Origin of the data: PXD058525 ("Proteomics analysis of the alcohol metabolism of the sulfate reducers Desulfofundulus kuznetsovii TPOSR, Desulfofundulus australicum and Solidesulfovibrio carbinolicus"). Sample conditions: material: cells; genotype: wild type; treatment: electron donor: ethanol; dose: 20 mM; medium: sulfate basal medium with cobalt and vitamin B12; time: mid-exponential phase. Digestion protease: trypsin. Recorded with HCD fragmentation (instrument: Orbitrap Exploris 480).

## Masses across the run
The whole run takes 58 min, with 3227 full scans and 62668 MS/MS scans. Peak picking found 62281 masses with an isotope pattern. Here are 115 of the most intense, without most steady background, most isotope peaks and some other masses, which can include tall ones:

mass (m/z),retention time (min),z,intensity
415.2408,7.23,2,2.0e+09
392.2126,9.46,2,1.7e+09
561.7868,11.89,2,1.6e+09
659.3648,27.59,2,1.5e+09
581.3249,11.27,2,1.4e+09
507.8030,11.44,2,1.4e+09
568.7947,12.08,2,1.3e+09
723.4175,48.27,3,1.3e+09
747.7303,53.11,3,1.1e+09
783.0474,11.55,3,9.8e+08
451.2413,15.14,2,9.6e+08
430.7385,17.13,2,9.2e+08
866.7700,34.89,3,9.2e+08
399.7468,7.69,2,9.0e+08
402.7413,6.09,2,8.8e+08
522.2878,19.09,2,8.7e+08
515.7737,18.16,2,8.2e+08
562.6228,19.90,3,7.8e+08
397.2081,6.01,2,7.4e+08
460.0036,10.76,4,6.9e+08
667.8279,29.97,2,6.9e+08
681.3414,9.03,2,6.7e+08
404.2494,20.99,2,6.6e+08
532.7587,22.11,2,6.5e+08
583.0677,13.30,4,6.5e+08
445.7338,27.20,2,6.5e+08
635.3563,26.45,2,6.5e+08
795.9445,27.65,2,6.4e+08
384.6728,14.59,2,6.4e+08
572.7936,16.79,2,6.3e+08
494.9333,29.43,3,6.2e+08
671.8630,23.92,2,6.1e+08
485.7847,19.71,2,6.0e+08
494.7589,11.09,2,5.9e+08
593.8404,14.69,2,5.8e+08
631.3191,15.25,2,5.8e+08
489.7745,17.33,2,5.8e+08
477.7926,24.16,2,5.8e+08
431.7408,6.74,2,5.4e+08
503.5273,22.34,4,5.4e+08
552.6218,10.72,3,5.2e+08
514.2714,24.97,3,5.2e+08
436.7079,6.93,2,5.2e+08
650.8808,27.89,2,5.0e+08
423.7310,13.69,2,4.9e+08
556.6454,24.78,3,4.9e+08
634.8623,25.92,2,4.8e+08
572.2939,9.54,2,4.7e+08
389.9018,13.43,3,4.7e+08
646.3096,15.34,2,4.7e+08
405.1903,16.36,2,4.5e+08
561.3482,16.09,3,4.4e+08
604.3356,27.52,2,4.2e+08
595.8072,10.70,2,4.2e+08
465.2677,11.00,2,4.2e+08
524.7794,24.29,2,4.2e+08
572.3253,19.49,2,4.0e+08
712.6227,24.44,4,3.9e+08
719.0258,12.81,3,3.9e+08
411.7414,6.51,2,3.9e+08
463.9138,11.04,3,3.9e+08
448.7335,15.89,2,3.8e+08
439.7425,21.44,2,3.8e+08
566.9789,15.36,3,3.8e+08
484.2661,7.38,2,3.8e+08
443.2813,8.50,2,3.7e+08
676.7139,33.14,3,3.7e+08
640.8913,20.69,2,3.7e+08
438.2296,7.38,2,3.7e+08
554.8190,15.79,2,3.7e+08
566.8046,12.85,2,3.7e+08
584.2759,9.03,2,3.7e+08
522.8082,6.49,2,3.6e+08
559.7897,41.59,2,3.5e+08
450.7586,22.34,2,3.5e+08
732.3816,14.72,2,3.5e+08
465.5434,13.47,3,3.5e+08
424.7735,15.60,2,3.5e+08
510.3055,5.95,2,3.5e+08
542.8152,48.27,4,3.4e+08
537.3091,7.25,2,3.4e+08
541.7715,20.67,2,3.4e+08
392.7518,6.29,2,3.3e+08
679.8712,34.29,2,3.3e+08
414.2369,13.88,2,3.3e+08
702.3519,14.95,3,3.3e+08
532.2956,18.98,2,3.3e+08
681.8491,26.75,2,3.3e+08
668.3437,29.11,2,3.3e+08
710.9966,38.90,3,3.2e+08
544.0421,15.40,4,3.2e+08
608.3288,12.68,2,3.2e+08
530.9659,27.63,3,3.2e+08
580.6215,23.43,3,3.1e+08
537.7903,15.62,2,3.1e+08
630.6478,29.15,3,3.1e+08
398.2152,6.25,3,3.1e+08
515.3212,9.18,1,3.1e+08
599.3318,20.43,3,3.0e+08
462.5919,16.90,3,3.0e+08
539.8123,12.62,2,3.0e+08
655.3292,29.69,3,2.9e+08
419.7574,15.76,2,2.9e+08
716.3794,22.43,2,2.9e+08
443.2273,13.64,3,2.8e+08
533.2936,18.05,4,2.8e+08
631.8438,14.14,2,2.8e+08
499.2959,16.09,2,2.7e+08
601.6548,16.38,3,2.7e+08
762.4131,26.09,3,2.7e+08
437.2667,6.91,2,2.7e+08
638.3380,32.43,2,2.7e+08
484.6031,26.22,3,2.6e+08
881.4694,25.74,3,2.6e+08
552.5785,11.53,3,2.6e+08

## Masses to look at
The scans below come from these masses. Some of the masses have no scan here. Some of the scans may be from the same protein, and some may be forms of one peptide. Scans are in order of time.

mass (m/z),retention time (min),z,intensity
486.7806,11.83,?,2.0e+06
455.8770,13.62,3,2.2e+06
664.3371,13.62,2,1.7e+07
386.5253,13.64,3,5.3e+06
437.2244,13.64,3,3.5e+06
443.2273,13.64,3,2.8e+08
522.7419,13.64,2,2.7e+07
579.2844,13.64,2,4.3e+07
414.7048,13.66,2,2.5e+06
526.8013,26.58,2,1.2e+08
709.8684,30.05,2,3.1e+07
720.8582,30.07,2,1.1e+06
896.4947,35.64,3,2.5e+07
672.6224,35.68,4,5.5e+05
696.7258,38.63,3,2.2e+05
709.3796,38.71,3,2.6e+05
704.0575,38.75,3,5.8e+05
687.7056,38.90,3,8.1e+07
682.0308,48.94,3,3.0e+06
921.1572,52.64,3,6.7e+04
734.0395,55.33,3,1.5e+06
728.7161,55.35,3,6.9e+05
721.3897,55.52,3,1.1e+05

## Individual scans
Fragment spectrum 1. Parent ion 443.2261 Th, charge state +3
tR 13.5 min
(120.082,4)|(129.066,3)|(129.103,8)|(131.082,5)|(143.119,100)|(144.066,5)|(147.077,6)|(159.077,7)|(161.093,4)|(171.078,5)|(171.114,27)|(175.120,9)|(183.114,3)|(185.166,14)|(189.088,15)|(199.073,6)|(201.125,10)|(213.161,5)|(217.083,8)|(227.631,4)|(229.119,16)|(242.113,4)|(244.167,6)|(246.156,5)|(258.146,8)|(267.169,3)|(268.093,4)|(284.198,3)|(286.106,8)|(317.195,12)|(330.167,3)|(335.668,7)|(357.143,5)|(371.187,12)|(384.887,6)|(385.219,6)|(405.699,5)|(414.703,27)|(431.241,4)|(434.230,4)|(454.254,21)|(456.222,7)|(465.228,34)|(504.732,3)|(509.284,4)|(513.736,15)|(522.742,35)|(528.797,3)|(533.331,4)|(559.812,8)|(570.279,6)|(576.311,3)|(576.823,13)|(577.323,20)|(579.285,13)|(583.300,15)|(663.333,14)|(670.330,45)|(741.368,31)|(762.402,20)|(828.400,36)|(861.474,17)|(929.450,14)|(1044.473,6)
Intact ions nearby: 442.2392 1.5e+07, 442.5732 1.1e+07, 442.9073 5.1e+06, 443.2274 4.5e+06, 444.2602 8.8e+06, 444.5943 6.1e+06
Ranking:
#1 GLLDTSASEHAAR	0.99
From: ATP synthase gamma chain (atpG, A0A4P6HS73, Solidesulfovibrio carbinolicus)
Assigned peaks:
| m/z | ion |
|---|---|
| 175.120 | y1+ |
| 246.156 | y2+ |
| 317.195 | y3+ |
| 454.254 | y4+ |
| 227.631 | y4++ |
| 583.300 | y5+ |
| 670.330 | y6+ |
| 335.668 | y6++ |
| 741.368 | y7+ |
| 371.187 | y7++ |
| 828.400 | y8+ |
| 414.703 | y8++ |
| 929.450 | y9+ |
| 465.228 | y9++ |
| 1044.473 | y10+ |
| 522.742 | y10++ |
| 579.285 | y11++ |
| 171.114 | b2+ |
| 284.198 | b3+ |
| 405.699 | y8-H2O++ |
| 456.222 | y9-H2O++ |
| 513.736 | y10-H2O++ |
| 570.279 | y11-H2O++ |
| 143.119 | a2+ |
| 131.082 | internal SA-CO |
| 159.077 | internal SA |
| 161.093 | internal TS-CO |
| 171.078 | internal TS-H2O |
| 189.088 | internal TS |
| 199.073 | internal DT-H2O |
| 201.125 | internal LD-CO |
| 217.083 | internal DT |
| 229.119 | internal LD |
| 330.167 | internal LDT |

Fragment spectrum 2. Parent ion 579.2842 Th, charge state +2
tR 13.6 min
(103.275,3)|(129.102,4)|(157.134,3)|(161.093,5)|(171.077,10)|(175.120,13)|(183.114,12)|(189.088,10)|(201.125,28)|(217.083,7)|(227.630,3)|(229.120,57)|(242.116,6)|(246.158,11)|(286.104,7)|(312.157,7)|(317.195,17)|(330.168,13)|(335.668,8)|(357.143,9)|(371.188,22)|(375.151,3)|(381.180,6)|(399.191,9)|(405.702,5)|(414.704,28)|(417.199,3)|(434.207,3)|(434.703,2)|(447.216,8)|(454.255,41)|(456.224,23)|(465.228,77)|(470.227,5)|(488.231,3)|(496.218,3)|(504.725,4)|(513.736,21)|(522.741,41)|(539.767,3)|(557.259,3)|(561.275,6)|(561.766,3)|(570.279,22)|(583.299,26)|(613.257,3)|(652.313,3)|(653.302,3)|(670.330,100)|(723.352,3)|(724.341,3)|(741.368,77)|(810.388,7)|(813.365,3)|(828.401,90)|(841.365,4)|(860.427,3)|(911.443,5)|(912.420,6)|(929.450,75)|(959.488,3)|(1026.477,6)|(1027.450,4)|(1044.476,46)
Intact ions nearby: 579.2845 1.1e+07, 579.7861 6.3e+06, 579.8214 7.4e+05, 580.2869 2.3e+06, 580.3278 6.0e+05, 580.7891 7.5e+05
Against scan 1, this peptide measures about 170.10 Da lighter. The two peak together, so the shorter may have broken off the longer in the ion source. Recurring here: scan 1's y7+, y7++, y8+, y8++, y9+, y9++, y10+ and y10++.
Ranking:
#1 LDTSASEHAAR	0.99
From: ATP synthase gamma chain (atpG, A0A4P6HS73, Solidesulfovibrio carbinolicus)
Assigned peaks:
| m/z | ion |
|---|---|
| 175.120 | y1+ |
| 246.158 | y2+ |
| 317.195 | y3+ |
| 454.255 | y4+ |
| 583.299 | y5+ |
| 670.330 | y6+ |
| 335.668 | y6++ |
| 741.368 | y7+ |
| 371.188 | y7++ |
| 828.401 | y8+ |
| 414.704 | y8++ |
| 929.450 | y9+ |
| 465.228 | y9++ |
| 1044.476 | y10+ |
| 522.741 | y10++ |
| 229.120 | b2+ |
| 330.168 | b3+ |
| 417.199 | b4+ |
| 652.313 | y6-H2O+ |
| 653.302 | y6-NH3+ |
| 723.352 | y7-H2O+ |
| 724.341 | y7-NH3+ |
| 810.388 | y8-H2O+ |
| 405.702 | y8-H2O++ |
| 911.443 | y9-H2O+ |
| 456.224 | y9-H2O++ |
| 1027.450 | y10-NH3+ |
| 513.736 | y10-H2O++ |
| 312.157 | b3-H2O+ |
| 399.191 | b4-H2O+ |
| 470.227 | b5-H2O+ |
| 557.259 | b6-H2O+ |
| 201.125 | a2+ |
| 570.279 | p-H2O++ |
| 161.093 | internal TS-CO |
| 171.077 | internal TS-H2O |
| 189.088 | internal TS |
| 217.083 | internal DT |
| 375.151 | internal DTSA |

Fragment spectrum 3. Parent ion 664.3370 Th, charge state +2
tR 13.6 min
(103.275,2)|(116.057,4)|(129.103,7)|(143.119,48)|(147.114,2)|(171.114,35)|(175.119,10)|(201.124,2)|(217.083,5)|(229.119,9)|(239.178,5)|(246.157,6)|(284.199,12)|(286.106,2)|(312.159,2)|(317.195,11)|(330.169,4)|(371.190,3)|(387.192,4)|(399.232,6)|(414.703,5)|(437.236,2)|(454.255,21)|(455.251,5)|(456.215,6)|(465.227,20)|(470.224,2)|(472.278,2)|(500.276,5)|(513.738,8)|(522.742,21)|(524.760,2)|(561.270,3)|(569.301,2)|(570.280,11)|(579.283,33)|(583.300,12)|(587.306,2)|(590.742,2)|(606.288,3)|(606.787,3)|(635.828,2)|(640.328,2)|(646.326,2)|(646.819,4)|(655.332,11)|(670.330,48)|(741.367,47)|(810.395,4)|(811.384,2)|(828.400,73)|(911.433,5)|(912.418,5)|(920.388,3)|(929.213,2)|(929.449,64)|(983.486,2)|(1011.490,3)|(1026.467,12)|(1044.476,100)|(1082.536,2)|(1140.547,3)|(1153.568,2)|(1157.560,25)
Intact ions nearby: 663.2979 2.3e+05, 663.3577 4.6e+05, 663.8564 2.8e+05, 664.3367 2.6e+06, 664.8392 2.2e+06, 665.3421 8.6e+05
Same neutral mass as scan 1, in a different charge state and at about the same time. Shared peaks include that scan's y7++, y8+, y8++, y9+, y9++, y10+, y10++ and y11++.
Ranking:
#1 GLLDTSASEHAAR	0.99
From: ATP synthase gamma chain (atpG, A0A4P6HS73, Solidesulfovibrio carbinolicus)
Assigned peaks:
| m/z | ion |
|---|---|
| 175.119 | y1+ |
| 246.157 | y2+ |
| 317.195 | y3+ |
| 454.255 | y4+ |
| 583.300 | y5+ |
| 670.330 | y6+ |
| 741.367 | y7+ |
| 371.190 | y7++ |
| 828.400 | y8+ |
| 414.703 | y8++ |
| 929.449 | y9+ |
| 465.227 | y9++ |
| 1044.476 | y10+ |
| 522.742 | y10++ |
| 1157.560 | y11+ |
| 579.283 | y11++ |
| 635.828 | y12++ |
| 171.114 | b2+ |
| 284.199 | b3+ |
| 500.276 | b5+ |
| 587.306 | b6+ |
| 810.395 | y8-H2O+ |
| 911.433 | y9-H2O+ |
| 912.418 | y9-NH3+ |
| 1026.467 | y10-H2O+ |
| 513.738 | y10-H2O++ |
| 570.280 | y11-H2O++ |
| 569.301 | b6-H2O+ |
| 640.328 | b7-H2O+ |
| 143.119 | a2+ |
| 472.278 | a5+ |
| 655.332 | p-H2O++ |
| 201.124 | internal LD-CO |
| 217.083 | internal DT |
| 229.119 | internal LD |
| 312.159 | internal LDT-H2O |
| 330.169 | internal LDT |

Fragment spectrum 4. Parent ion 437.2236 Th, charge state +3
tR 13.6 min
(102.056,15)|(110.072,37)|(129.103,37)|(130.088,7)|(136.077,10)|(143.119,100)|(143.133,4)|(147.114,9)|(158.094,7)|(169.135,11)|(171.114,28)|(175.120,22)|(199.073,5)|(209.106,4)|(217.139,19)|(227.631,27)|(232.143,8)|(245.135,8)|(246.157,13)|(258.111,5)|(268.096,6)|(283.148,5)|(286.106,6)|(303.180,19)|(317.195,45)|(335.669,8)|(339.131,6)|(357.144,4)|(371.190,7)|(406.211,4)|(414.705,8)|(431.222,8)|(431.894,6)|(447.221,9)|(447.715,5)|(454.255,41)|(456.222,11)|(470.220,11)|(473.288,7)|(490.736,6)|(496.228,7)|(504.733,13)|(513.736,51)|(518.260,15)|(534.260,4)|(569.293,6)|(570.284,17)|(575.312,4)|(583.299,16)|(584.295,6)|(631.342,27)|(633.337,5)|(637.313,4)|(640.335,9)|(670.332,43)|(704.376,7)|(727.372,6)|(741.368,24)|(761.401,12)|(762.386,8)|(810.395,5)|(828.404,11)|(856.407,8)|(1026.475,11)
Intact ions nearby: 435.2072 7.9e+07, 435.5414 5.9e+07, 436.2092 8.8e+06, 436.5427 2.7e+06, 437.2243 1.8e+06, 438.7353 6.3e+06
Against scan 1, this peptide measures about 18.01 Da lighter. Recurring here: that scan's y4++, y5+, y6+, y6++, y7+, y7++, y8+ and y8++. Shifted by that mass, divided by the ion's charge: scan 1's y9++ to 456.222, y10+ to 1026.475, y10++ to 513.736, y11++ to 570.284.
Ranking:
#1 GLLDT[Dehydrated]SASEHAAR	0.80
#2 GLLD[Dehydrated]TSASEHAAR	0.05
Localization is not certain.
From: ATP synthase gamma chain (atpG, A0A4P6HS73, Solidesulfovibrio carbinolicus)
Assigned peaks (top candidate):
| m/z | ion |
|---|---|
| 175.120 | y1+ |
| 246.157 | y2+ |
| 317.195 | y3+ |
| 454.255 | y4+ |
| 227.631 | y4++ |
| 583.299 | y5+ |
| 670.332 | y6+ |
| 335.669 | y6++ |
| 741.368 | y7+ |
| 371.190 | y7++ |
| 828.404 | y8+ |
| 414.705 | y8++ |
| 456.222 | y9++ |
| 1026.475 | y10+ |
| 513.736 | y10++ |
| 570.284 | y11++ |
| 171.114 | b2+ |
| 569.293 | b6+ |
| 640.335 | b7+ |
| 727.372 | b8+ |
| 856.407 | b9+ |
| 158.094 | y1-NH3+ |
| 283.148 | y5-H2O++ |
| 810.395 | y8-H2O+ |
| 447.221 | y9-H2O++ |
| 447.715 | y9-NH3++ |
| 504.733 | y10-H2O++ |
| 143.119 | a2+ |
| 431.222 | p-H2O+++ |
| 199.073 | internal DT[Dehydrated] |
| 209.106 | internal HA |
| 268.096 | internal DT[Dehydrated]S-H2O |
| 286.106 | internal DT[Dehydrated]S |
| 357.144 | internal DT[Dehydrated]SA |
| 102.056 | imm E |
| 110.072 | imm H |

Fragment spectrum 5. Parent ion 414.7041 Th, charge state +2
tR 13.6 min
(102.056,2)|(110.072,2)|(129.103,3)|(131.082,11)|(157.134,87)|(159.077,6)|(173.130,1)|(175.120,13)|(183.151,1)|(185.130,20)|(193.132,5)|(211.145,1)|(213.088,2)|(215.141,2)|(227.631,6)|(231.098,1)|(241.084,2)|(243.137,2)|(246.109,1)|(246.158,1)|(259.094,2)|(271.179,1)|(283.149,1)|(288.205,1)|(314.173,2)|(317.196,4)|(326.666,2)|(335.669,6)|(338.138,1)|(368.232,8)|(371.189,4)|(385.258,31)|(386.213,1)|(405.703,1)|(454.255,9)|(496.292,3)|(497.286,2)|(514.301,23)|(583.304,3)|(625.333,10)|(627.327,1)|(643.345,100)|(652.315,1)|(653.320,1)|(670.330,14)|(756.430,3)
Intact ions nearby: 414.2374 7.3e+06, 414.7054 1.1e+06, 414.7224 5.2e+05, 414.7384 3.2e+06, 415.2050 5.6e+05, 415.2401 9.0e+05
Compared with scan 2, this peptide measures about 329.16 Da lighter. The two peak together, so the shorter may have broken off the longer in the ion source. Recurring here: scan 2's y1+, y2+, y3+, y4+, y5+, y6+, y6++ and y7++.
Ranking:
#1 SASEHAAR	0.99
From: ATP synthase gamma chain (atpG, A0A4P6HS73, Solidesulfovibrio carbinolicus)
Assigned peaks:
| m/z | ion |
|---|---|
| 175.120 | y1+ |
| 246.158 | y2+ |
| 317.196 | y3+ |
| 454.255 | y4+ |
| 227.631 | y4++ |
| 583.304 | y5+ |
| 670.330 | y6+ |
| 335.669 | y6++ |
| 371.189 | y7++ |
| 159.077 | b2+ |
| 246.109 | b3+ |
| 283.149 | y5-H2O++ |
| 652.315 | y6-H2O+ |
| 326.666 | y6-H2O++ |
| 131.082 | a2+ |
| 405.703 | p-H2O++ |
| 102.056 | imm E |
| 110.072 | imm H |

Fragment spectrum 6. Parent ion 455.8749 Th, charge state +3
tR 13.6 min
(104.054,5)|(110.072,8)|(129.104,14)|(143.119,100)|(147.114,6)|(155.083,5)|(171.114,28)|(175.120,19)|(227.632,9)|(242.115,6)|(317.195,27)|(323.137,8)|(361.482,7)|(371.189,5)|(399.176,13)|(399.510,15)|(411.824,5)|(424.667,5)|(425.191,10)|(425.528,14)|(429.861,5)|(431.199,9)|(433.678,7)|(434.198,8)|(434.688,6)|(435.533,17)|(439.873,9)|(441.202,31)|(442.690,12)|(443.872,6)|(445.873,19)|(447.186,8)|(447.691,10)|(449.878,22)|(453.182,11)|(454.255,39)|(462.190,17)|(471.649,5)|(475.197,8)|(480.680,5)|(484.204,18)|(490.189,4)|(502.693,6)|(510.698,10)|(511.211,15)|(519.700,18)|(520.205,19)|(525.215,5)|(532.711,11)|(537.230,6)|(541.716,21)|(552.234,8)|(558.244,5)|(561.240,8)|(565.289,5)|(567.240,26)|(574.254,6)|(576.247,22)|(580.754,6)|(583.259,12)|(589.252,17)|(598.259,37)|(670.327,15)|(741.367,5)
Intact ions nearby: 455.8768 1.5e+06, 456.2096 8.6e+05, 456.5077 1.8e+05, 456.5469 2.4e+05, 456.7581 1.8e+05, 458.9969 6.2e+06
Ranking: none found

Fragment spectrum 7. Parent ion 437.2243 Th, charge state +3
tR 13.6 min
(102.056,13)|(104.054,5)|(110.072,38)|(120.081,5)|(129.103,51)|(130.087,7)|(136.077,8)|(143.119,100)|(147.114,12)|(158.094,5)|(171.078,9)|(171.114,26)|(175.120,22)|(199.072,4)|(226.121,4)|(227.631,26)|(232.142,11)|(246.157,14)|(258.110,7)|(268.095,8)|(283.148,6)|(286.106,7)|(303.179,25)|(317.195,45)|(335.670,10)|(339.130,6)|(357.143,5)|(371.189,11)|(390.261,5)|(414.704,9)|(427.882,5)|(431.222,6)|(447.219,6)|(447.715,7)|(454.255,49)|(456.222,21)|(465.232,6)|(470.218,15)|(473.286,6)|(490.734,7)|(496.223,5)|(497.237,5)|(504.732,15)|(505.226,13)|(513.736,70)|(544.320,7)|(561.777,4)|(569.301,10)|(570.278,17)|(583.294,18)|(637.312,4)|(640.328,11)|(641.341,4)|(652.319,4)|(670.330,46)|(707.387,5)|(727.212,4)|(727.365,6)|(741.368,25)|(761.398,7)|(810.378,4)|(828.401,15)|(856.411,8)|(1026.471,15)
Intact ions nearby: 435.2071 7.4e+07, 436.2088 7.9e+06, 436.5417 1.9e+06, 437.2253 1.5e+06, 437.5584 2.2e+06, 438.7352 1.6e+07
Relative to scan 1, the neutral mass is about 18.01 Da lighter. The peaks in common include scan 1's y4++, y5+, y6+, y6++, y7+, y7++, y8+ and y8++. Moved by the same mass, divided by the ion's charge: scan 1's y9++ to 456.222, y10+ to 1026.471, y10++ to 513.736, y11++ to 570.278.
Ranking:
#1 GLLDT[Dehydrated]SASEHAAR	0.80
#2 GLLD[Dehydrated]TSASEHAAR	0.10
Localization is not certain.
From: ATP synthase gamma chain (atpG, A0A4P6HS73, Solidesulfovibrio carbinolicus)
Assigned peaks (top candidate):
| m/z | ion |
|---|---|
| 175.120 | y1+ |
| 246.157 | y2+ |
| 317.195 | y3+ |
| 454.255 | y4+ |
| 227.631 | y4++ |
| 583.294 | y5+ |
| 670.330 | y6+ |
| 335.670 | y6++ |
| 741.368 | y7+ |
| 371.189 | y7++ |
| 828.401 | y8+ |
| 414.704 | y8++ |
| 456.222 | y9++ |
| 1026.471 | y10+ |
| 513.736 | y10++ |
| 570.278 | y11++ |
| 171.114 | b2+ |
| 569.301 | b6+ |
| 640.328 | b7+ |
| 727.365 | b8+ |
| 856.411 | b9+ |
| 497.237 | b10++ |
| 158.094 | y1-NH3+ |
| 283.148 | y5-H2O++ |
| 652.319 | y6-H2O+ |
| 447.219 | y9-H2O++ |
| 504.732 | y10-H2O++ |
| 505.226 | y10-NH3++ |
| 143.119 | a2+ |
| 431.222 | p-H2O+++ |
| 171.078 | internal T[Dehydrated]S |
| 199.072 | internal DT[Dehydrated] |
| 268.095 | internal DT[Dehydrated]S-H2O |
| 286.106 | internal DT[Dehydrated]S |
| 357.143 | internal DT[Dehydrated]SA |
| 102.056 | imm E |
| 110.072 | imm H |

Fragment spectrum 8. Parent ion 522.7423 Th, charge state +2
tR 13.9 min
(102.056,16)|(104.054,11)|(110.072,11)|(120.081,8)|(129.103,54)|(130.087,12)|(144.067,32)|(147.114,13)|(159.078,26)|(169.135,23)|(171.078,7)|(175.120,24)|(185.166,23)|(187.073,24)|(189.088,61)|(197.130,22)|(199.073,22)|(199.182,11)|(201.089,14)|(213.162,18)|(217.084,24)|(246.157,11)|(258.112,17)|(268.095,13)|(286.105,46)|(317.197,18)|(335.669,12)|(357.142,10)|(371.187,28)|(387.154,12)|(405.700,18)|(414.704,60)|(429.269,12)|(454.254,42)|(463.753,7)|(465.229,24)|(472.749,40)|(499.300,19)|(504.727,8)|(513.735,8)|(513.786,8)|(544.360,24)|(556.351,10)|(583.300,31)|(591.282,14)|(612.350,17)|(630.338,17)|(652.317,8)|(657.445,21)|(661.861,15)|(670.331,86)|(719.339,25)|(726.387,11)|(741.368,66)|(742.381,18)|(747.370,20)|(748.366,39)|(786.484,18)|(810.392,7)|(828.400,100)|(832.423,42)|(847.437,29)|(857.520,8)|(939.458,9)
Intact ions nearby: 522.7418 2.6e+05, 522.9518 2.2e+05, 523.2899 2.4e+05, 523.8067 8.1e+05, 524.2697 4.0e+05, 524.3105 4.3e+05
Relative to scan 2, the neutral mass is about 113.08 Da lighter. The two peak together, so the shorter may have broken off the longer in the ion source. Recurring here: scan 2's y5+, y6+, y6++, y7+, y7++, y8+, y8++ and y9++. Moved by the same mass: scan 2's b3+ to 217.084 (b2+ here).
Ranking:
#1 DTSASEHAAR	0.99
From: ATP synthase gamma chain (atpG, A0A4P6HS73, Solidesulfovibrio carbinolicus)
Assigned peaks:
| m/z | ion |
|---|---|
| 175.120 | y1+ |
| 246.157 | y2+ |
| 317.197 | y3+ |
| 454.254 | y4+ |
| 583.300 | y5+ |
| 670.331 | y6+ |
| 335.669 | y6++ |
| 741.368 | y7+ |
| 371.187 | y7++ |
| 828.400 | y8+ |
| 414.704 | y8++ |
| 465.229 | y9++ |
| 217.084 | b2+ |
| 652.317 | y6-H2O+ |
| 810.392 | y8-H2O+ |
| 405.700 | y8-H2O++ |
| 199.073 | b2-H2O+ |
| 286.105 | b3-H2O+ |
| 357.142 | b4-H2O+ |
| 189.088 | a2+ |
| 513.735 | p-H2O++ |
| 159.078 | internal SA |
| 102.056 | imm E |
| 110.072 | imm H |

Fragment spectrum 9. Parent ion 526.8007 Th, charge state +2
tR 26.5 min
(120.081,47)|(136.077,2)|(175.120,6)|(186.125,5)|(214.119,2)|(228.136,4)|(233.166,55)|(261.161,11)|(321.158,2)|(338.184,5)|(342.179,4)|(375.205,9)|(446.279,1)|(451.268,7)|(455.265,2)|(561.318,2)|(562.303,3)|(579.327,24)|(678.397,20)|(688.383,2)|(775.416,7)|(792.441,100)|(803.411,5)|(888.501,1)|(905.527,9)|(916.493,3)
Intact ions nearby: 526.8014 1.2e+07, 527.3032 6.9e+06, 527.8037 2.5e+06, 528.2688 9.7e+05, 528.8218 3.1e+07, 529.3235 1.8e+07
Ranking:
#1 FINVQIYR	0.99
From: ATP synthase gamma chain (atpG, A0A4P6HS73, Solidesulfovibrio carbinolicus)
Assigned peaks:
| m/z | ion |
|---|---|
| 175.120 | y1+ |
| 338.184 | y2+ |
| 451.268 | y3+ |
| 579.327 | y4+ |
| 678.397 | y5+ |
| 792.441 | y6+ |
| 905.527 | y7+ |
| 261.161 | b2+ |
| 375.205 | b3+ |
| 321.158 | y2-NH3+ |
| 561.318 | y4-H2O+ |
| 562.303 | y4-NH3+ |
| 775.416 | y6-NH3+ |
| 888.501 | y7-NH3+ |
| 233.166 | a2+ |
| 186.125 | internal NV-CO |
| 214.119 | internal NV |
| 228.136 | internal IN |
| 342.179 | internal NVQ |
| 455.265 | internal INVQ |
| 120.081 | imm F |
| 136.077 | imm Y |

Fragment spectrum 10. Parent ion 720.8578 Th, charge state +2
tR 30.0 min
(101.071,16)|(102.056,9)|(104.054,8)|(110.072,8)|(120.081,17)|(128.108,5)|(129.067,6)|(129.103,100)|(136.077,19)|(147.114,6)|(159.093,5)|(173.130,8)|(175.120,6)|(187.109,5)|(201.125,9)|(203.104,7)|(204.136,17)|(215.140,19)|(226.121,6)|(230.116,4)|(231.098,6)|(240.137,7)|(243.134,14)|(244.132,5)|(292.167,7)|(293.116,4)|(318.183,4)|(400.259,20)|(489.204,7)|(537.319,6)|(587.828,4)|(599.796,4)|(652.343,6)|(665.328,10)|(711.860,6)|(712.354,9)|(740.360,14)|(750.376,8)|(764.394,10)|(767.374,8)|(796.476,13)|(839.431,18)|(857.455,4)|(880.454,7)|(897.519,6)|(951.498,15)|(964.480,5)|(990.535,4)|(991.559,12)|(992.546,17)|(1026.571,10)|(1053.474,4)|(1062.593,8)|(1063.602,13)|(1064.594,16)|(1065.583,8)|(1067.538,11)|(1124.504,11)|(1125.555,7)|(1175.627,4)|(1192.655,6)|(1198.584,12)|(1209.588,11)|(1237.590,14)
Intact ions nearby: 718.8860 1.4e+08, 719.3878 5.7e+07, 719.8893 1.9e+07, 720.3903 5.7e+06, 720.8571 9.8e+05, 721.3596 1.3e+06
Ranking:
#1 ELMDIVGGSEALKG with a sodium ion in place of a proton (+21.982 Da); the site is not settled	0.90
From: ATP synthase gamma chain (atpG, A0A4P6HS73, Solidesulfovibrio carbinolicus)
Assigned peaks:
| m/z | ion |
|---|---|
| 204.136 | y2+ |
| 740.360 | y8+ |
| 839.431 | y9+ |
| 1067.538 | y11+ |
| 1198.584 | y12+ |
| 599.796 | y12++ |
| 243.134 | b2+ |
| 489.204 | b4+ |
| 1124.504 | b11+ |
| 1237.590 | b12+ |
| 187.109 | y2-NH3+ |
| 665.328 | y7-H2O+ |
| 102.056 | a1+ |
| 215.140 | a2+ |
| 1209.588 | a12+ |
| 711.860 | p-H2O++ |
| 712.354 | p-NH3++ |
| 104.054 | imm M |

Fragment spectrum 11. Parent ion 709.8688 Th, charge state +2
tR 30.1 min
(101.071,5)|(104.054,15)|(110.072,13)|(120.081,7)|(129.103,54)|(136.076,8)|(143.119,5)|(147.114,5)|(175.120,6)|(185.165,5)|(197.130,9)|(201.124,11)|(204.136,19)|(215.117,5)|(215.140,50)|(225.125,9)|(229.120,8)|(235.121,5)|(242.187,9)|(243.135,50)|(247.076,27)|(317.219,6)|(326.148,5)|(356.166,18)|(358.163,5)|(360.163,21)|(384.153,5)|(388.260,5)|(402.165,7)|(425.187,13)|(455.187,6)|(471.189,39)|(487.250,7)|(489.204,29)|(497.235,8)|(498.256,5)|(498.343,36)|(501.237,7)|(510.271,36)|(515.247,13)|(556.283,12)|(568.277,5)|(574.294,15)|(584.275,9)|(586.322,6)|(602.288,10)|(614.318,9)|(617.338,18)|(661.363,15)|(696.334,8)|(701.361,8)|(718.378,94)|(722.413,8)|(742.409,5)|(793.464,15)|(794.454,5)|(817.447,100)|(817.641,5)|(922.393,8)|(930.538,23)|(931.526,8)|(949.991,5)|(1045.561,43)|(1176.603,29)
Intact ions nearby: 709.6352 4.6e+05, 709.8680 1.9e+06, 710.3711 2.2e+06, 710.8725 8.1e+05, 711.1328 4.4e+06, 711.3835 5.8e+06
Against scan 10, this peptide measures about 21.98 Da lighter. The peaks in common include scan 10's b2+, b4+ and y2+. Moved by the same mass: that scan's y8+ to 718.378, y9+ to 817.447, y11+ to 1045.561, y12+ to 1176.603.
Ranking:
#1 ELMDIVGGSEALKG	0.99
From: ATP synthase gamma chain (atpG, A0A4P6HS73, Solidesulfovibrio carbinolicus)
Assigned peaks:
| m/z | ion |
|---|---|
| 204.136 | y2+ |
| 317.219 | y3+ |
| 388.260 | y4+ |
| 661.363 | y7+ |
| 718.378 | y8+ |
| 817.447 | y9+ |
| 930.538 | y10+ |
| 1045.561 | y11+ |
| 1176.603 | y12+ |
| 243.135 | b2+ |
| 489.204 | b4+ |
| 602.288 | b5+ |
| 701.361 | b6+ |
| 586.322 | y6-H2O+ |
| 225.125 | b2-H2O+ |
| 356.166 | b3-H2O+ |
| 471.189 | b4-H2O+ |
| 584.275 | b5-H2O+ |
| 215.140 | a2+ |
| 574.294 | a5+ |
| 201.124 | internal DI-CO |
| 229.120 | internal DI |
| 242.187 | internal LK |
| 247.076 | internal MD |
| 360.163 | internal LMD |
| 104.054 | imm M |
Likely co-fragmented peptide: TSHEIQKIEVIDYEDIKALVPHEK/4 at m/z 709.38, with y1+ 147.114, b3+ 326.148, y4+ 510.271, b5+ 568.277, b6+ 696.334, y7+ 793.464

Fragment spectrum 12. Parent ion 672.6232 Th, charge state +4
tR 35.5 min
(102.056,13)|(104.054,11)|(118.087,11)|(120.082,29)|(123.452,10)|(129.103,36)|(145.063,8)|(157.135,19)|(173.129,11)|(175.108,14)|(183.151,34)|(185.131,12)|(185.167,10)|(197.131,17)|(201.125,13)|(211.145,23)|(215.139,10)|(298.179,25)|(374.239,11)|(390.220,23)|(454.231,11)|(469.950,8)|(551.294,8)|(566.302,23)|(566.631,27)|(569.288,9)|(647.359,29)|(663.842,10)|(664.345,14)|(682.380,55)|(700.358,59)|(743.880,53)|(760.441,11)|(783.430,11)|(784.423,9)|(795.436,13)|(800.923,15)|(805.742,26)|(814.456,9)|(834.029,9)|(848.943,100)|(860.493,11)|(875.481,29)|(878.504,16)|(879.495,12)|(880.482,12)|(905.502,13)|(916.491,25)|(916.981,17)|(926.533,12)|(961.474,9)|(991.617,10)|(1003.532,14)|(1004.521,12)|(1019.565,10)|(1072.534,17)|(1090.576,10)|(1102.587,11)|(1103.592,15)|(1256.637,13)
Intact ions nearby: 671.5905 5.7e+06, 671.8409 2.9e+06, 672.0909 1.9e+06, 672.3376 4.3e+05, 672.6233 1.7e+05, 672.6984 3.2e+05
Ranking:
#1 QEPTLLPVLPLSPAEAGEVKEDVGAK	0.90
From: ATP synthase gamma chain (atpG, A0A4P6HS73, Solidesulfovibrio carbinolicus)
Assigned peaks:
| m/z | ion |
|---|---|
| 374.239 | y4+ |
| 1102.587 | y11+ |
| 700.358 | y14++ |
| 743.880 | y15++ |
| 848.943 | y17++ |
| 566.302 | y17+++ |
| 1003.532 | y20++ |
| 569.288 | b5+ |
| 682.380 | b6+ |
| 878.504 | b8+ |
| 129.103 | y1-H2O+ |
| 201.125 | y2-NH3+ |
| 860.493 | b8-H2O+ |
| 298.179 | internal PLS |
| 102.056 | imm E |
| 566.631 | y17+++ iso1 |
| 1103.592 | y11+ iso1 |

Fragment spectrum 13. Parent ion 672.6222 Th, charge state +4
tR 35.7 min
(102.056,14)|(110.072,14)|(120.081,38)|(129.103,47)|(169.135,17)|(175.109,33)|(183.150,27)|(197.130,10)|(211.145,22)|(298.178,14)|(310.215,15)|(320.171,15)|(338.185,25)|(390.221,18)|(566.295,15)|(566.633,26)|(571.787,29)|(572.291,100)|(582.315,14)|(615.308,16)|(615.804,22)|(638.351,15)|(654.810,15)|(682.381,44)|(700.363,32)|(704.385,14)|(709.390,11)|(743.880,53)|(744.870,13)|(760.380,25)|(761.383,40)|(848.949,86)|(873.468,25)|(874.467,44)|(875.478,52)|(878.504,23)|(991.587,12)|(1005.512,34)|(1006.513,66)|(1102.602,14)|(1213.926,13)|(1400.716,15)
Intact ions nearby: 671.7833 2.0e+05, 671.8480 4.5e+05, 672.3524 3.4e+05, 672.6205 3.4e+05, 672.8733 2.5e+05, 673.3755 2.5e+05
The same precursor as scan 12 and at about the same time. Recurring here: that scan's b6+, b8+, y14++, y15++, y17++ and y17+++.
Ranking:
#1 QEPTLLPVLPLSPAEAGEVKEDVGAK	0.60
From: ATP synthase gamma chain (atpG, A0A4P6HS73, Solidesulfovibrio carbinolicus), if the peptide is right
Assigned peaks:
| m/z | ion |
|---|---|
| 700.363 | y14++ |
| 743.880 | y15++ |
| 848.949 | y17++ |
| 566.295 | y17+++ |
| 682.381 | b6+ |
| 878.504 | b8+ |
| 991.587 | b9+ |
| 129.103 | y1-H2O+ |
| 298.178 | internal PLS |
| 310.215 | internal LPV |
| 102.056 | imm E |
| 566.633 | y17+++ iso1 |
Likely co-fragmented peptide: LSHMLFGFFSR/2 at m/z 671.35, with b3+ 338.185, b5+ 582.315, y6+ 760.380, y7+ 873.468

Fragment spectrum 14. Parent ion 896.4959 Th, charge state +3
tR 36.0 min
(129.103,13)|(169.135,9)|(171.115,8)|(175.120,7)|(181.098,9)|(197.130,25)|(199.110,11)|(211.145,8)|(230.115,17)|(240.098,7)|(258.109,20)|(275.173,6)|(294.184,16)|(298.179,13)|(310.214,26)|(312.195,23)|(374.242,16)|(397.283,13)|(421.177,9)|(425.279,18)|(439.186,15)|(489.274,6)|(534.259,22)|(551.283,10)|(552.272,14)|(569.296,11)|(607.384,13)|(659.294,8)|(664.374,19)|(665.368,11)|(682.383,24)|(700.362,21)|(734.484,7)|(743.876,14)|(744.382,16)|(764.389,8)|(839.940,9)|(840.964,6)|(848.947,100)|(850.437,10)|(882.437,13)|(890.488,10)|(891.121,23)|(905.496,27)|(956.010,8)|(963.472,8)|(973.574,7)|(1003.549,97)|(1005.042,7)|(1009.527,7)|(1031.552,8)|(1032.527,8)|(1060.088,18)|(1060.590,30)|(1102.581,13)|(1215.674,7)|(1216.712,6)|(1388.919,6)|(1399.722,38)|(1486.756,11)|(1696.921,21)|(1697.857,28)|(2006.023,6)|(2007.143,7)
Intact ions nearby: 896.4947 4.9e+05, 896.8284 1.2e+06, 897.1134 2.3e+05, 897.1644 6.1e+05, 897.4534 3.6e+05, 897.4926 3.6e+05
The same neutral mass as scan 12, at another charge. The peaks in common include scan 12's b5+, b6+, y4+, y11+, y14++, y15++, y17++ and y20++.
Ranking:
#1 QEPTLLPVLPLSPAEAGEVKEDVGAK	0.90
From: ATP synthase gamma chain (atpG, A0A4P6HS73, Solidesulfovibrio carbinolicus)
Assigned peaks:
| m/z | ion |
|---|---|
| 275.173 | y3+ |
| 374.242 | y4+ |
| 489.274 | y5+ |
| 1031.552 | y10+ |
| 1102.581 | y11+ |
| 1399.722 | y14+ |
| 700.362 | y14++ |
| 1486.756 | y15+ |
| 743.876 | y15++ |
| 848.947 | y17++ |
| 905.496 | y18++ |
| 1003.549 | y20++ |
| 1060.088 | y21++ |
| 1215.674 | y24++ |
| 258.109 | b2+ |
| 569.296 | b5+ |
| 682.383 | b6+ |
| 129.103 | y1-H2O+ |
| 839.940 | y17-H2O++ |
| 240.098 | b2-H2O+ |
| 439.186 | b4-NH3+ |
| 551.283 | b5-H2O+ |
| 552.272 | b5-NH3+ |
| 664.374 | b6-H2O+ |
| 973.574 | b9-H2O+ |
| 1696.921 | b17-NH3+ |
| 230.115 | a2+ |
| 890.488 | p-H2O+++ |
| 169.135 | internal PV-CO |
| 171.115 | internal PT-CO |
| 181.098 | internal PT-H2O |
| 197.130 | internal PV |
| 199.110 | internal PT |
| 211.145 | internal LP |
| 294.184 | internal PTL-H2O |
| 298.179 | internal PLS |
| 310.214 | internal LPV |
| 312.195 | internal PTL |
| 425.279 | internal PTLL |
| 607.384 | internal PVLPLS |
| 744.382 | y15++ iso1 |
| 1060.590 | y21++ iso1 |

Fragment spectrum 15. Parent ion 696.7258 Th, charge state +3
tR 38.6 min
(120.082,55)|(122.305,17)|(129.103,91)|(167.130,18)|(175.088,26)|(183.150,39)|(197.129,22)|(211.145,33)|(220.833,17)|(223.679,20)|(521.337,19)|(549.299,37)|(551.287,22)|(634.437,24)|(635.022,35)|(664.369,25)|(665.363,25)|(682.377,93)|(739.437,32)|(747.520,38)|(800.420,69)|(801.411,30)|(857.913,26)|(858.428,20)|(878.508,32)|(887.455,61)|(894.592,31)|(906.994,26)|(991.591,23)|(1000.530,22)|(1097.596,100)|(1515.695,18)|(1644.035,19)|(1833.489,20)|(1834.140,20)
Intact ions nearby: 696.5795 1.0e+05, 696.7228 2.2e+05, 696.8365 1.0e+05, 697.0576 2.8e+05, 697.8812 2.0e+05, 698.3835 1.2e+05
Relative to scan 12, the neutral mass is about 599.31 Da lighter. Shared peaks include that scan's b6+ and b8+. Shifted by that mass, divided by the ion's charge: that scan's y17++ to 549.299 (y11++ here).
Ranking:
#1 QEPTLLPVLPLSPAEAGEVK	0.90
From: ATP synthase gamma chain (atpG, A0A4P6HS73, Solidesulfovibrio carbinolicus)
Assigned peaks:
| m/z | ion |
|---|---|
| 800.420 | y8+ |
| 887.455 | y9+ |
| 1000.530 | y10+ |
| 1097.596 | y11+ |
| 549.299 | y11++ |
| 682.377 | b6+ |
| 878.508 | b8+ |
| 991.591 | b9+ |
| 129.103 | y1-H2O+ |
| 551.287 | b5-H2O+ |
| 664.369 | b6-H2O+ |
| 665.363 | b6-NH3+ |
| 183.150 | internal LP-CO |
| 197.129 | internal PV |
| 211.145 | internal LP |

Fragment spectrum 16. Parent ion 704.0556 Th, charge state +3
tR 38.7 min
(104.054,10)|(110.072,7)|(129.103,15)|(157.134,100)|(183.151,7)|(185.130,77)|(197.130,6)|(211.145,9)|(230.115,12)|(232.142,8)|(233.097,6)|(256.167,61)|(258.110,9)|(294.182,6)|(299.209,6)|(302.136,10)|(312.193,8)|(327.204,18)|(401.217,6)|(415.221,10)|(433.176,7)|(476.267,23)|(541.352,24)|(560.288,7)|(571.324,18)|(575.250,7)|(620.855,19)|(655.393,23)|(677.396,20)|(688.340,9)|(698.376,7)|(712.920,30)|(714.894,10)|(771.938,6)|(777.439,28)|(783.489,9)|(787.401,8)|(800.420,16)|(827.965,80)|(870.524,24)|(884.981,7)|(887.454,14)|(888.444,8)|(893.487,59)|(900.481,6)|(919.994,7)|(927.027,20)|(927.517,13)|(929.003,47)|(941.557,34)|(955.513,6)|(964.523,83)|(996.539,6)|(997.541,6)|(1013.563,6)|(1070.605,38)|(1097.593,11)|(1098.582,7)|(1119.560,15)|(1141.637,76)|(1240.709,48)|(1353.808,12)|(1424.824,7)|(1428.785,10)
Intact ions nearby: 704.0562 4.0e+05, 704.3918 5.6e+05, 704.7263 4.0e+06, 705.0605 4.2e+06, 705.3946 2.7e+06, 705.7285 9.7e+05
Ranking: no confident match

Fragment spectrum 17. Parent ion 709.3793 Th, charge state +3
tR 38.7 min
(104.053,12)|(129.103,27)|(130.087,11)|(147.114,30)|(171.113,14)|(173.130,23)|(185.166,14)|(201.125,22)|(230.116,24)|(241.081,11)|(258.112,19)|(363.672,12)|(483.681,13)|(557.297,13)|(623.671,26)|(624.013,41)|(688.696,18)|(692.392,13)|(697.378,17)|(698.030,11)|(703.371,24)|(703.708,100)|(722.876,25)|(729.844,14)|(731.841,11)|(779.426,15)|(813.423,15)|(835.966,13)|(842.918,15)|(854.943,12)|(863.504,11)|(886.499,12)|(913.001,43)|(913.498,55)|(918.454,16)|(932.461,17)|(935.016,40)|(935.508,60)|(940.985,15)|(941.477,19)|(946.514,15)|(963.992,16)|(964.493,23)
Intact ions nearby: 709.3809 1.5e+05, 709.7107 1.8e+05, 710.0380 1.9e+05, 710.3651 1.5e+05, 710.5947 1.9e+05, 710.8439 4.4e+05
Ranking: unassigned

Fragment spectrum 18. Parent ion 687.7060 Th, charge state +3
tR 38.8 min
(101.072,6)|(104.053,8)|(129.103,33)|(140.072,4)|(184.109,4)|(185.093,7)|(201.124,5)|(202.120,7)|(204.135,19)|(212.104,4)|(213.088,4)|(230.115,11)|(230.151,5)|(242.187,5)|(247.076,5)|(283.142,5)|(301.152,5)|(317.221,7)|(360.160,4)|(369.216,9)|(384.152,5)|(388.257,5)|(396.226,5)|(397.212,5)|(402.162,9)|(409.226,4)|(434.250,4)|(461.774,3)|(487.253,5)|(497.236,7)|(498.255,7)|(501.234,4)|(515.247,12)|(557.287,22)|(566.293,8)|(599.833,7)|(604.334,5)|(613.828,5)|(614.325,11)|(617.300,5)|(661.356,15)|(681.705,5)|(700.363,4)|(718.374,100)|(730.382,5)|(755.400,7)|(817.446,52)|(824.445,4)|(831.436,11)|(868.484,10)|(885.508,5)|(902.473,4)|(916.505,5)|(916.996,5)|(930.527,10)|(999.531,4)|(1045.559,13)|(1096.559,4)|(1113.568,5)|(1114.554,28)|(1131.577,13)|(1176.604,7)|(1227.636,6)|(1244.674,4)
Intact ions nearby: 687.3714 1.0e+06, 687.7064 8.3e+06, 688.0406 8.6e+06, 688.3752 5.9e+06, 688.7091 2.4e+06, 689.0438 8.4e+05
Relative to scan 11, the neutral mass is about 642.37 Da heavier. The peaks in common include scan 11's y3+, y4+, y7+, y8+, y9+, y10+, y11+ and y12+. Shifted by that mass: that scan's b2+ to 885.508 (b8+ here), b4+ to 1131.577 (b10+ here), b5+ to 1244.674 (b11+ here).
Ranking:
#1 QTAITKELMDIVGGSEALKG	0.99
From: ATP synthase gamma chain (atpG, A0A4P6HS73, Solidesulfovibrio carbinolicus)
Assigned peaks:
| m/z | ion |
|---|---|
| 204.135 | y2+ |
| 317.221 | y3+ |
| 388.257 | y4+ |
| 604.334 | y6+ |
| 661.356 | y7+ |
| 718.374 | y8+ |
| 817.446 | y9+ |
| 409.226 | y9++ |
| 930.527 | y10+ |
| 1045.559 | y11+ |
| 1176.604 | y12+ |
| 824.445 | y16++ |
| 916.505 | y18++ |
| 230.115 | b2+ |
| 301.152 | b3+ |
| 885.508 | b8+ |
| 1131.577 | b10+ |
| 566.293 | b10++ |
| 1244.674 | b11+ |
| 700.363 | y8-H2O+ |
| 212.104 | b2-H2O+ |
| 213.088 | b2-NH3+ |
| 283.142 | b3-H2O+ |
| 396.226 | b4-H2O+ |
| 397.212 | b4-NH3+ |
| 498.255 | b5-NH3+ |
| 755.400 | b7-NH3+ |
| 868.484 | b8-NH3+ |
| 434.250 | b8-H2O++ |
| 999.531 | b9-NH3+ |
| 1113.568 | b10-H2O+ |
| 1114.554 | b10-NH3+ |
| 557.287 | b10-H2O++ |
| 1227.636 | b11-NH3+ |
| 613.828 | b11-H2O++ |
| 614.325 | b11-NH3++ |
| 101.072 | a1+ |
| 202.120 | a2+ |
| 681.705 | p-H2O+++ |
| 230.151 | internal TK |
| 242.187 | internal LK |
| 247.076 | internal MD |
| 360.160 | internal LMD |
| 104.053 | imm M |

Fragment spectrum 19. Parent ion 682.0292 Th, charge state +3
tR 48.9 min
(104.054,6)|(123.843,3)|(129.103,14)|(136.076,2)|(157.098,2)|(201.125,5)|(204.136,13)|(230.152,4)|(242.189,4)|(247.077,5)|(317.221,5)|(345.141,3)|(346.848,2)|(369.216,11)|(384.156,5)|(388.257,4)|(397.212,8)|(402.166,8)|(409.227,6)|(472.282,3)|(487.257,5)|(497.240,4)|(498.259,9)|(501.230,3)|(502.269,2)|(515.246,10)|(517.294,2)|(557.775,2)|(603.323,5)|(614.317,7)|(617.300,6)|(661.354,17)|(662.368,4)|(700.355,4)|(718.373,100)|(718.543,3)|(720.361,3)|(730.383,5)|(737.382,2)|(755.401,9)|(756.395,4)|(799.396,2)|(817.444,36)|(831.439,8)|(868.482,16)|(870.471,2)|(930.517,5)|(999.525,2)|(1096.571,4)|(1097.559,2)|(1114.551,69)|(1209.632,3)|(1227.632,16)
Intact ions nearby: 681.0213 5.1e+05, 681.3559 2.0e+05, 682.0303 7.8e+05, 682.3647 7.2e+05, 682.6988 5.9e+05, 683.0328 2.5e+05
Relative to scan 18, the neutral mass is about 17.03 Da lighter. The peaks in common include that scan's y2+, y3+, y4+, y7+, y8+, y9+, y9++ and y10+. Shifted by that mass, divided by the ion's charge: that scan's b8+ to 868.482, b10+ to 1114.551, b10++ to 557.775, b11+ to 1227.632.
Ranking:
#1 [Gln->pyro-Glu]-QTAITKELMDIVGGSEALKG	0.99
From: ATP synthase gamma chain (atpG, A0A4P6HS73, Solidesulfovibrio carbinolicus)
Assigned peaks:
| m/z | ion |
|---|---|
| 204.136 | y2+ |
| 317.221 | y3+ |
| 388.257 | y4+ |
| 517.294 | y5+ |
| 661.354 | y7+ |
| 718.373 | y8+ |
| 817.444 | y9+ |
| 409.227 | y9++ |
| 930.517 | y10+ |
| 397.212 | b4+ |
| 498.259 | b5+ |
| 755.401 | b7+ |
| 868.482 | b8+ |
| 999.525 | b9+ |
| 1114.551 | b10+ |
| 557.775 | b10++ |
| 1227.632 | b11+ |
| 614.317 | b11++ |
| 700.355 | y8-H2O+ |
| 737.382 | b7-H2O+ |
| 1209.632 | b11-H2O+ |
| 369.216 | a4+ |
| 129.103 | internal VG-CO |
| 157.098 | internal VG |
| 230.152 | internal TK |
| 242.189 | internal LK |
| 247.077 | internal MD |
| 345.141 | internal GSEA |
| 472.282 | internal ITKE |
| 502.269 | internal KELM |
| 104.054 | imm M |

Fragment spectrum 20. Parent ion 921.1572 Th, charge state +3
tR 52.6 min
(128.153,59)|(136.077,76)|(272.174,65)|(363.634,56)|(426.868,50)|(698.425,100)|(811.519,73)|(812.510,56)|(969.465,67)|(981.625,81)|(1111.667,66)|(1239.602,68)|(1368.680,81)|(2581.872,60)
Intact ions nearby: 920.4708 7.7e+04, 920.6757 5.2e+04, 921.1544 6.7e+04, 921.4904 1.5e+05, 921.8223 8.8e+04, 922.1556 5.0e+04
Ranking:
#1 EDVGAKAEYIYEPSVEGLLAELLPR	0.60
From: ATP synthase gamma chain (atpG, A0A4P6HS73, Solidesulfovibrio carbinolicus), if the peptide is right
Assigned peaks:
| m/z | ion |
|---|---|
| 272.174 | y2+ |
| 698.425 | y6+ |
| 811.519 | y7+ |
| 981.625 | y9+ |
| 1239.602 | b11+ |
| 136.077 | imm Y |

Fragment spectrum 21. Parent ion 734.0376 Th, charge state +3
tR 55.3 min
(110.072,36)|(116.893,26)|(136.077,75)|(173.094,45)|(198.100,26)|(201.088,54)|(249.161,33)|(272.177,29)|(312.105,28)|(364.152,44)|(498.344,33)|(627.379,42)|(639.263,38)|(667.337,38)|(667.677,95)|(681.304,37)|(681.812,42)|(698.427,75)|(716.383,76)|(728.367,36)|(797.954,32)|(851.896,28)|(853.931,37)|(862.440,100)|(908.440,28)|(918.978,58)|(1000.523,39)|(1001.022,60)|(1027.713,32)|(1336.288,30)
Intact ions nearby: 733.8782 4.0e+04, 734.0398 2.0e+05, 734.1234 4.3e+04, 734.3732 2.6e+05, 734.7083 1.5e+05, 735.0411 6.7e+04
Ranking:
#1 AEYIYEPSVEGLLAELLPR and a calcium ion in place of two protons (+37.947 Da), position not fixed by the fragments	0.40
From: ATP synthase gamma chain (atpG, A0A4P6HS73, Solidesulfovibrio carbinolicus), if the peptide is right
Assigned peaks:
| m/z | ion |
|---|---|
| 272.177 | y2+ |
| 498.344 | y4+ |
| 627.379 | y5+ |
| 698.427 | y6+ |
| 716.383 | y13++ |
| 862.440 | y15++ |
| 918.978 | y16++ |
| 1000.523 | y17++ |
| 201.088 | b2+ |
| 364.152 | b3+ |
| 853.931 | y15-NH3++ |
| 173.094 | a2+ |
| 728.367 | p-NH3+++ |
| 136.077 | imm Y |
| 1001.022 | y17++ iso1 |

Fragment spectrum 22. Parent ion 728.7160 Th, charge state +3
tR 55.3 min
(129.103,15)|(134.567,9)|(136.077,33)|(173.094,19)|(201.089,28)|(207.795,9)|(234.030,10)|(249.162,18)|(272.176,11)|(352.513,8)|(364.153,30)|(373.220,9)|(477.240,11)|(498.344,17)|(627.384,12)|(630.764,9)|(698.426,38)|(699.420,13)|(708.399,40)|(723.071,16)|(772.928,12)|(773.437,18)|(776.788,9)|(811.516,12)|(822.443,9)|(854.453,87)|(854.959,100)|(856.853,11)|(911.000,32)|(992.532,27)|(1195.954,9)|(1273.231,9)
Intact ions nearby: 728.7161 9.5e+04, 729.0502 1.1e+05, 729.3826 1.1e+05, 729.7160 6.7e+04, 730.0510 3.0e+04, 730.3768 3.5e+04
Ranking:
#1 AEYIYEPSVEGLLAELLPR with a sodium ion in place of a proton (+21.982 Da); the site is not settled	0.90
From: ATP synthase gamma chain (atpG, A0A4P6HS73, Solidesulfovibrio carbinolicus)
Assigned peaks:
| m/z | ion |
|---|---|
| 272.176 | y2+ |
| 498.344 | y4+ |
| 627.384 | y5+ |
| 698.426 | y6+ |
| 811.516 | y7+ |
| 708.399 | y13++ |
| 772.928 | y14++ |
| 854.453 | y15++ |
| 911.000 | y16++ |
| 992.532 | y17++ |
| 201.089 | b2+ |
| 364.153 | b3+ |
| 477.240 | b4+ |
| 173.094 | a2+ |
| 136.077 | imm Y |
| 854.959 | y15++ iso1 |

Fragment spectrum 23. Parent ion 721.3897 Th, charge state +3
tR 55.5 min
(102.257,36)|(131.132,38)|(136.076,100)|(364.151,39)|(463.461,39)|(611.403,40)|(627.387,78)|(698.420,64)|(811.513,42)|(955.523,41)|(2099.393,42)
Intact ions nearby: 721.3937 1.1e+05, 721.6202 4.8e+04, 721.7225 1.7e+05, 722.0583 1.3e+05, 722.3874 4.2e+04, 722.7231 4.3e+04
Compared with scan 22, the neutral mass is about 21.98 Da lighter. Recurring here: that scan's b3+, y5+, y6+ and y7+.
Ranking:
#1 AEYIYEPSVEGLLAELLPR	0.60
From: ATP synthase gamma chain (atpG, A0A4P6HS73, Solidesulfovibrio carbinolicus), if the peptide is right
Assigned peaks:
| m/z | ion |
|---|---|
| 627.387 | y5+ |
| 698.420 | y6+ |
| 811.513 | y7+ |
| 364.151 | b3+ |
| 136.076 | imm Y |

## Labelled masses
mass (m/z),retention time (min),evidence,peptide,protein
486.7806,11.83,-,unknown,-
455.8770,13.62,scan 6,unknown,-
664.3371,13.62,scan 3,GLLDTSASEHAAR,atpG
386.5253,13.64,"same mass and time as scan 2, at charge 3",LDTSASEHAAR,atpG
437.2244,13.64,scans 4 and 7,GLLDT[Dehydrated]SASEHAAR (site uncertain),atpG
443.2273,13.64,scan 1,GLLDTSASEHAAR,atpG
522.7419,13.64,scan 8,DTSASEHAAR,atpG
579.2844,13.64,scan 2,LDTSASEHAAR,atpG
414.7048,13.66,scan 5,SASEHAAR,atpG
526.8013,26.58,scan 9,FINVQIYR,atpG
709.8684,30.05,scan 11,ELMDIVGGSEALKG,atpG
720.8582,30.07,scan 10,ELMDIVGGSEALKG + a sodium ion in place of a proton (+21.982 Da) (site open),atpG
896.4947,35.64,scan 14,QEPTLLPVLPLSPAEAGEVKEDVGAK,atpG
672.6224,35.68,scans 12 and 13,QEPTLLPVLPLSPAEAGEVKEDVGAK,atpG
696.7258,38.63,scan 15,QEPTLLPVLPLSPAEAGEVK,atpG
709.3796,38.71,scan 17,unknown,-
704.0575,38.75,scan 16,unknown,-
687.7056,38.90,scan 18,QTAITKELMDIVGGSEALKG,atpG
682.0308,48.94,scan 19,[Gln->pyro-Glu]-QTAITKELMDIVGGSEALKG,atpG
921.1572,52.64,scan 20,EDVGAKAEYIYEPSVEGLLAELLPR (uncertain),"atpG, if the peptide is right"
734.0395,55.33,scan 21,AEYIYEPSVEGLLAELLPR with a calcium ion in place of two protons (+37.947 Da); the site is not settled (only a guess),"atpG, if the peptide is right"
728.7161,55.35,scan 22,AEYIYEPSVEGLLAELLPR + a sodium ion in place of a proton (+21.982 Da) (site open),atpG
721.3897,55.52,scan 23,AEYIYEPSVEGLLAELLPR (uncertain),"atpG, if the peptide is right"

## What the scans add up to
- Scans 1, 2, 3, 4, 5, 7, 8, 9, 10, 11, 12, 14, 15, 18, 19 and 22: 10 peptides of ATP synthase gamma chain (atpG, A0A4P6HS73, Solidesulfovibrio carbinolicus). These scans cover residues 182-247 and 274-293 of its 293 residues. Scans 13, 20, 21 and 23 may belong here too.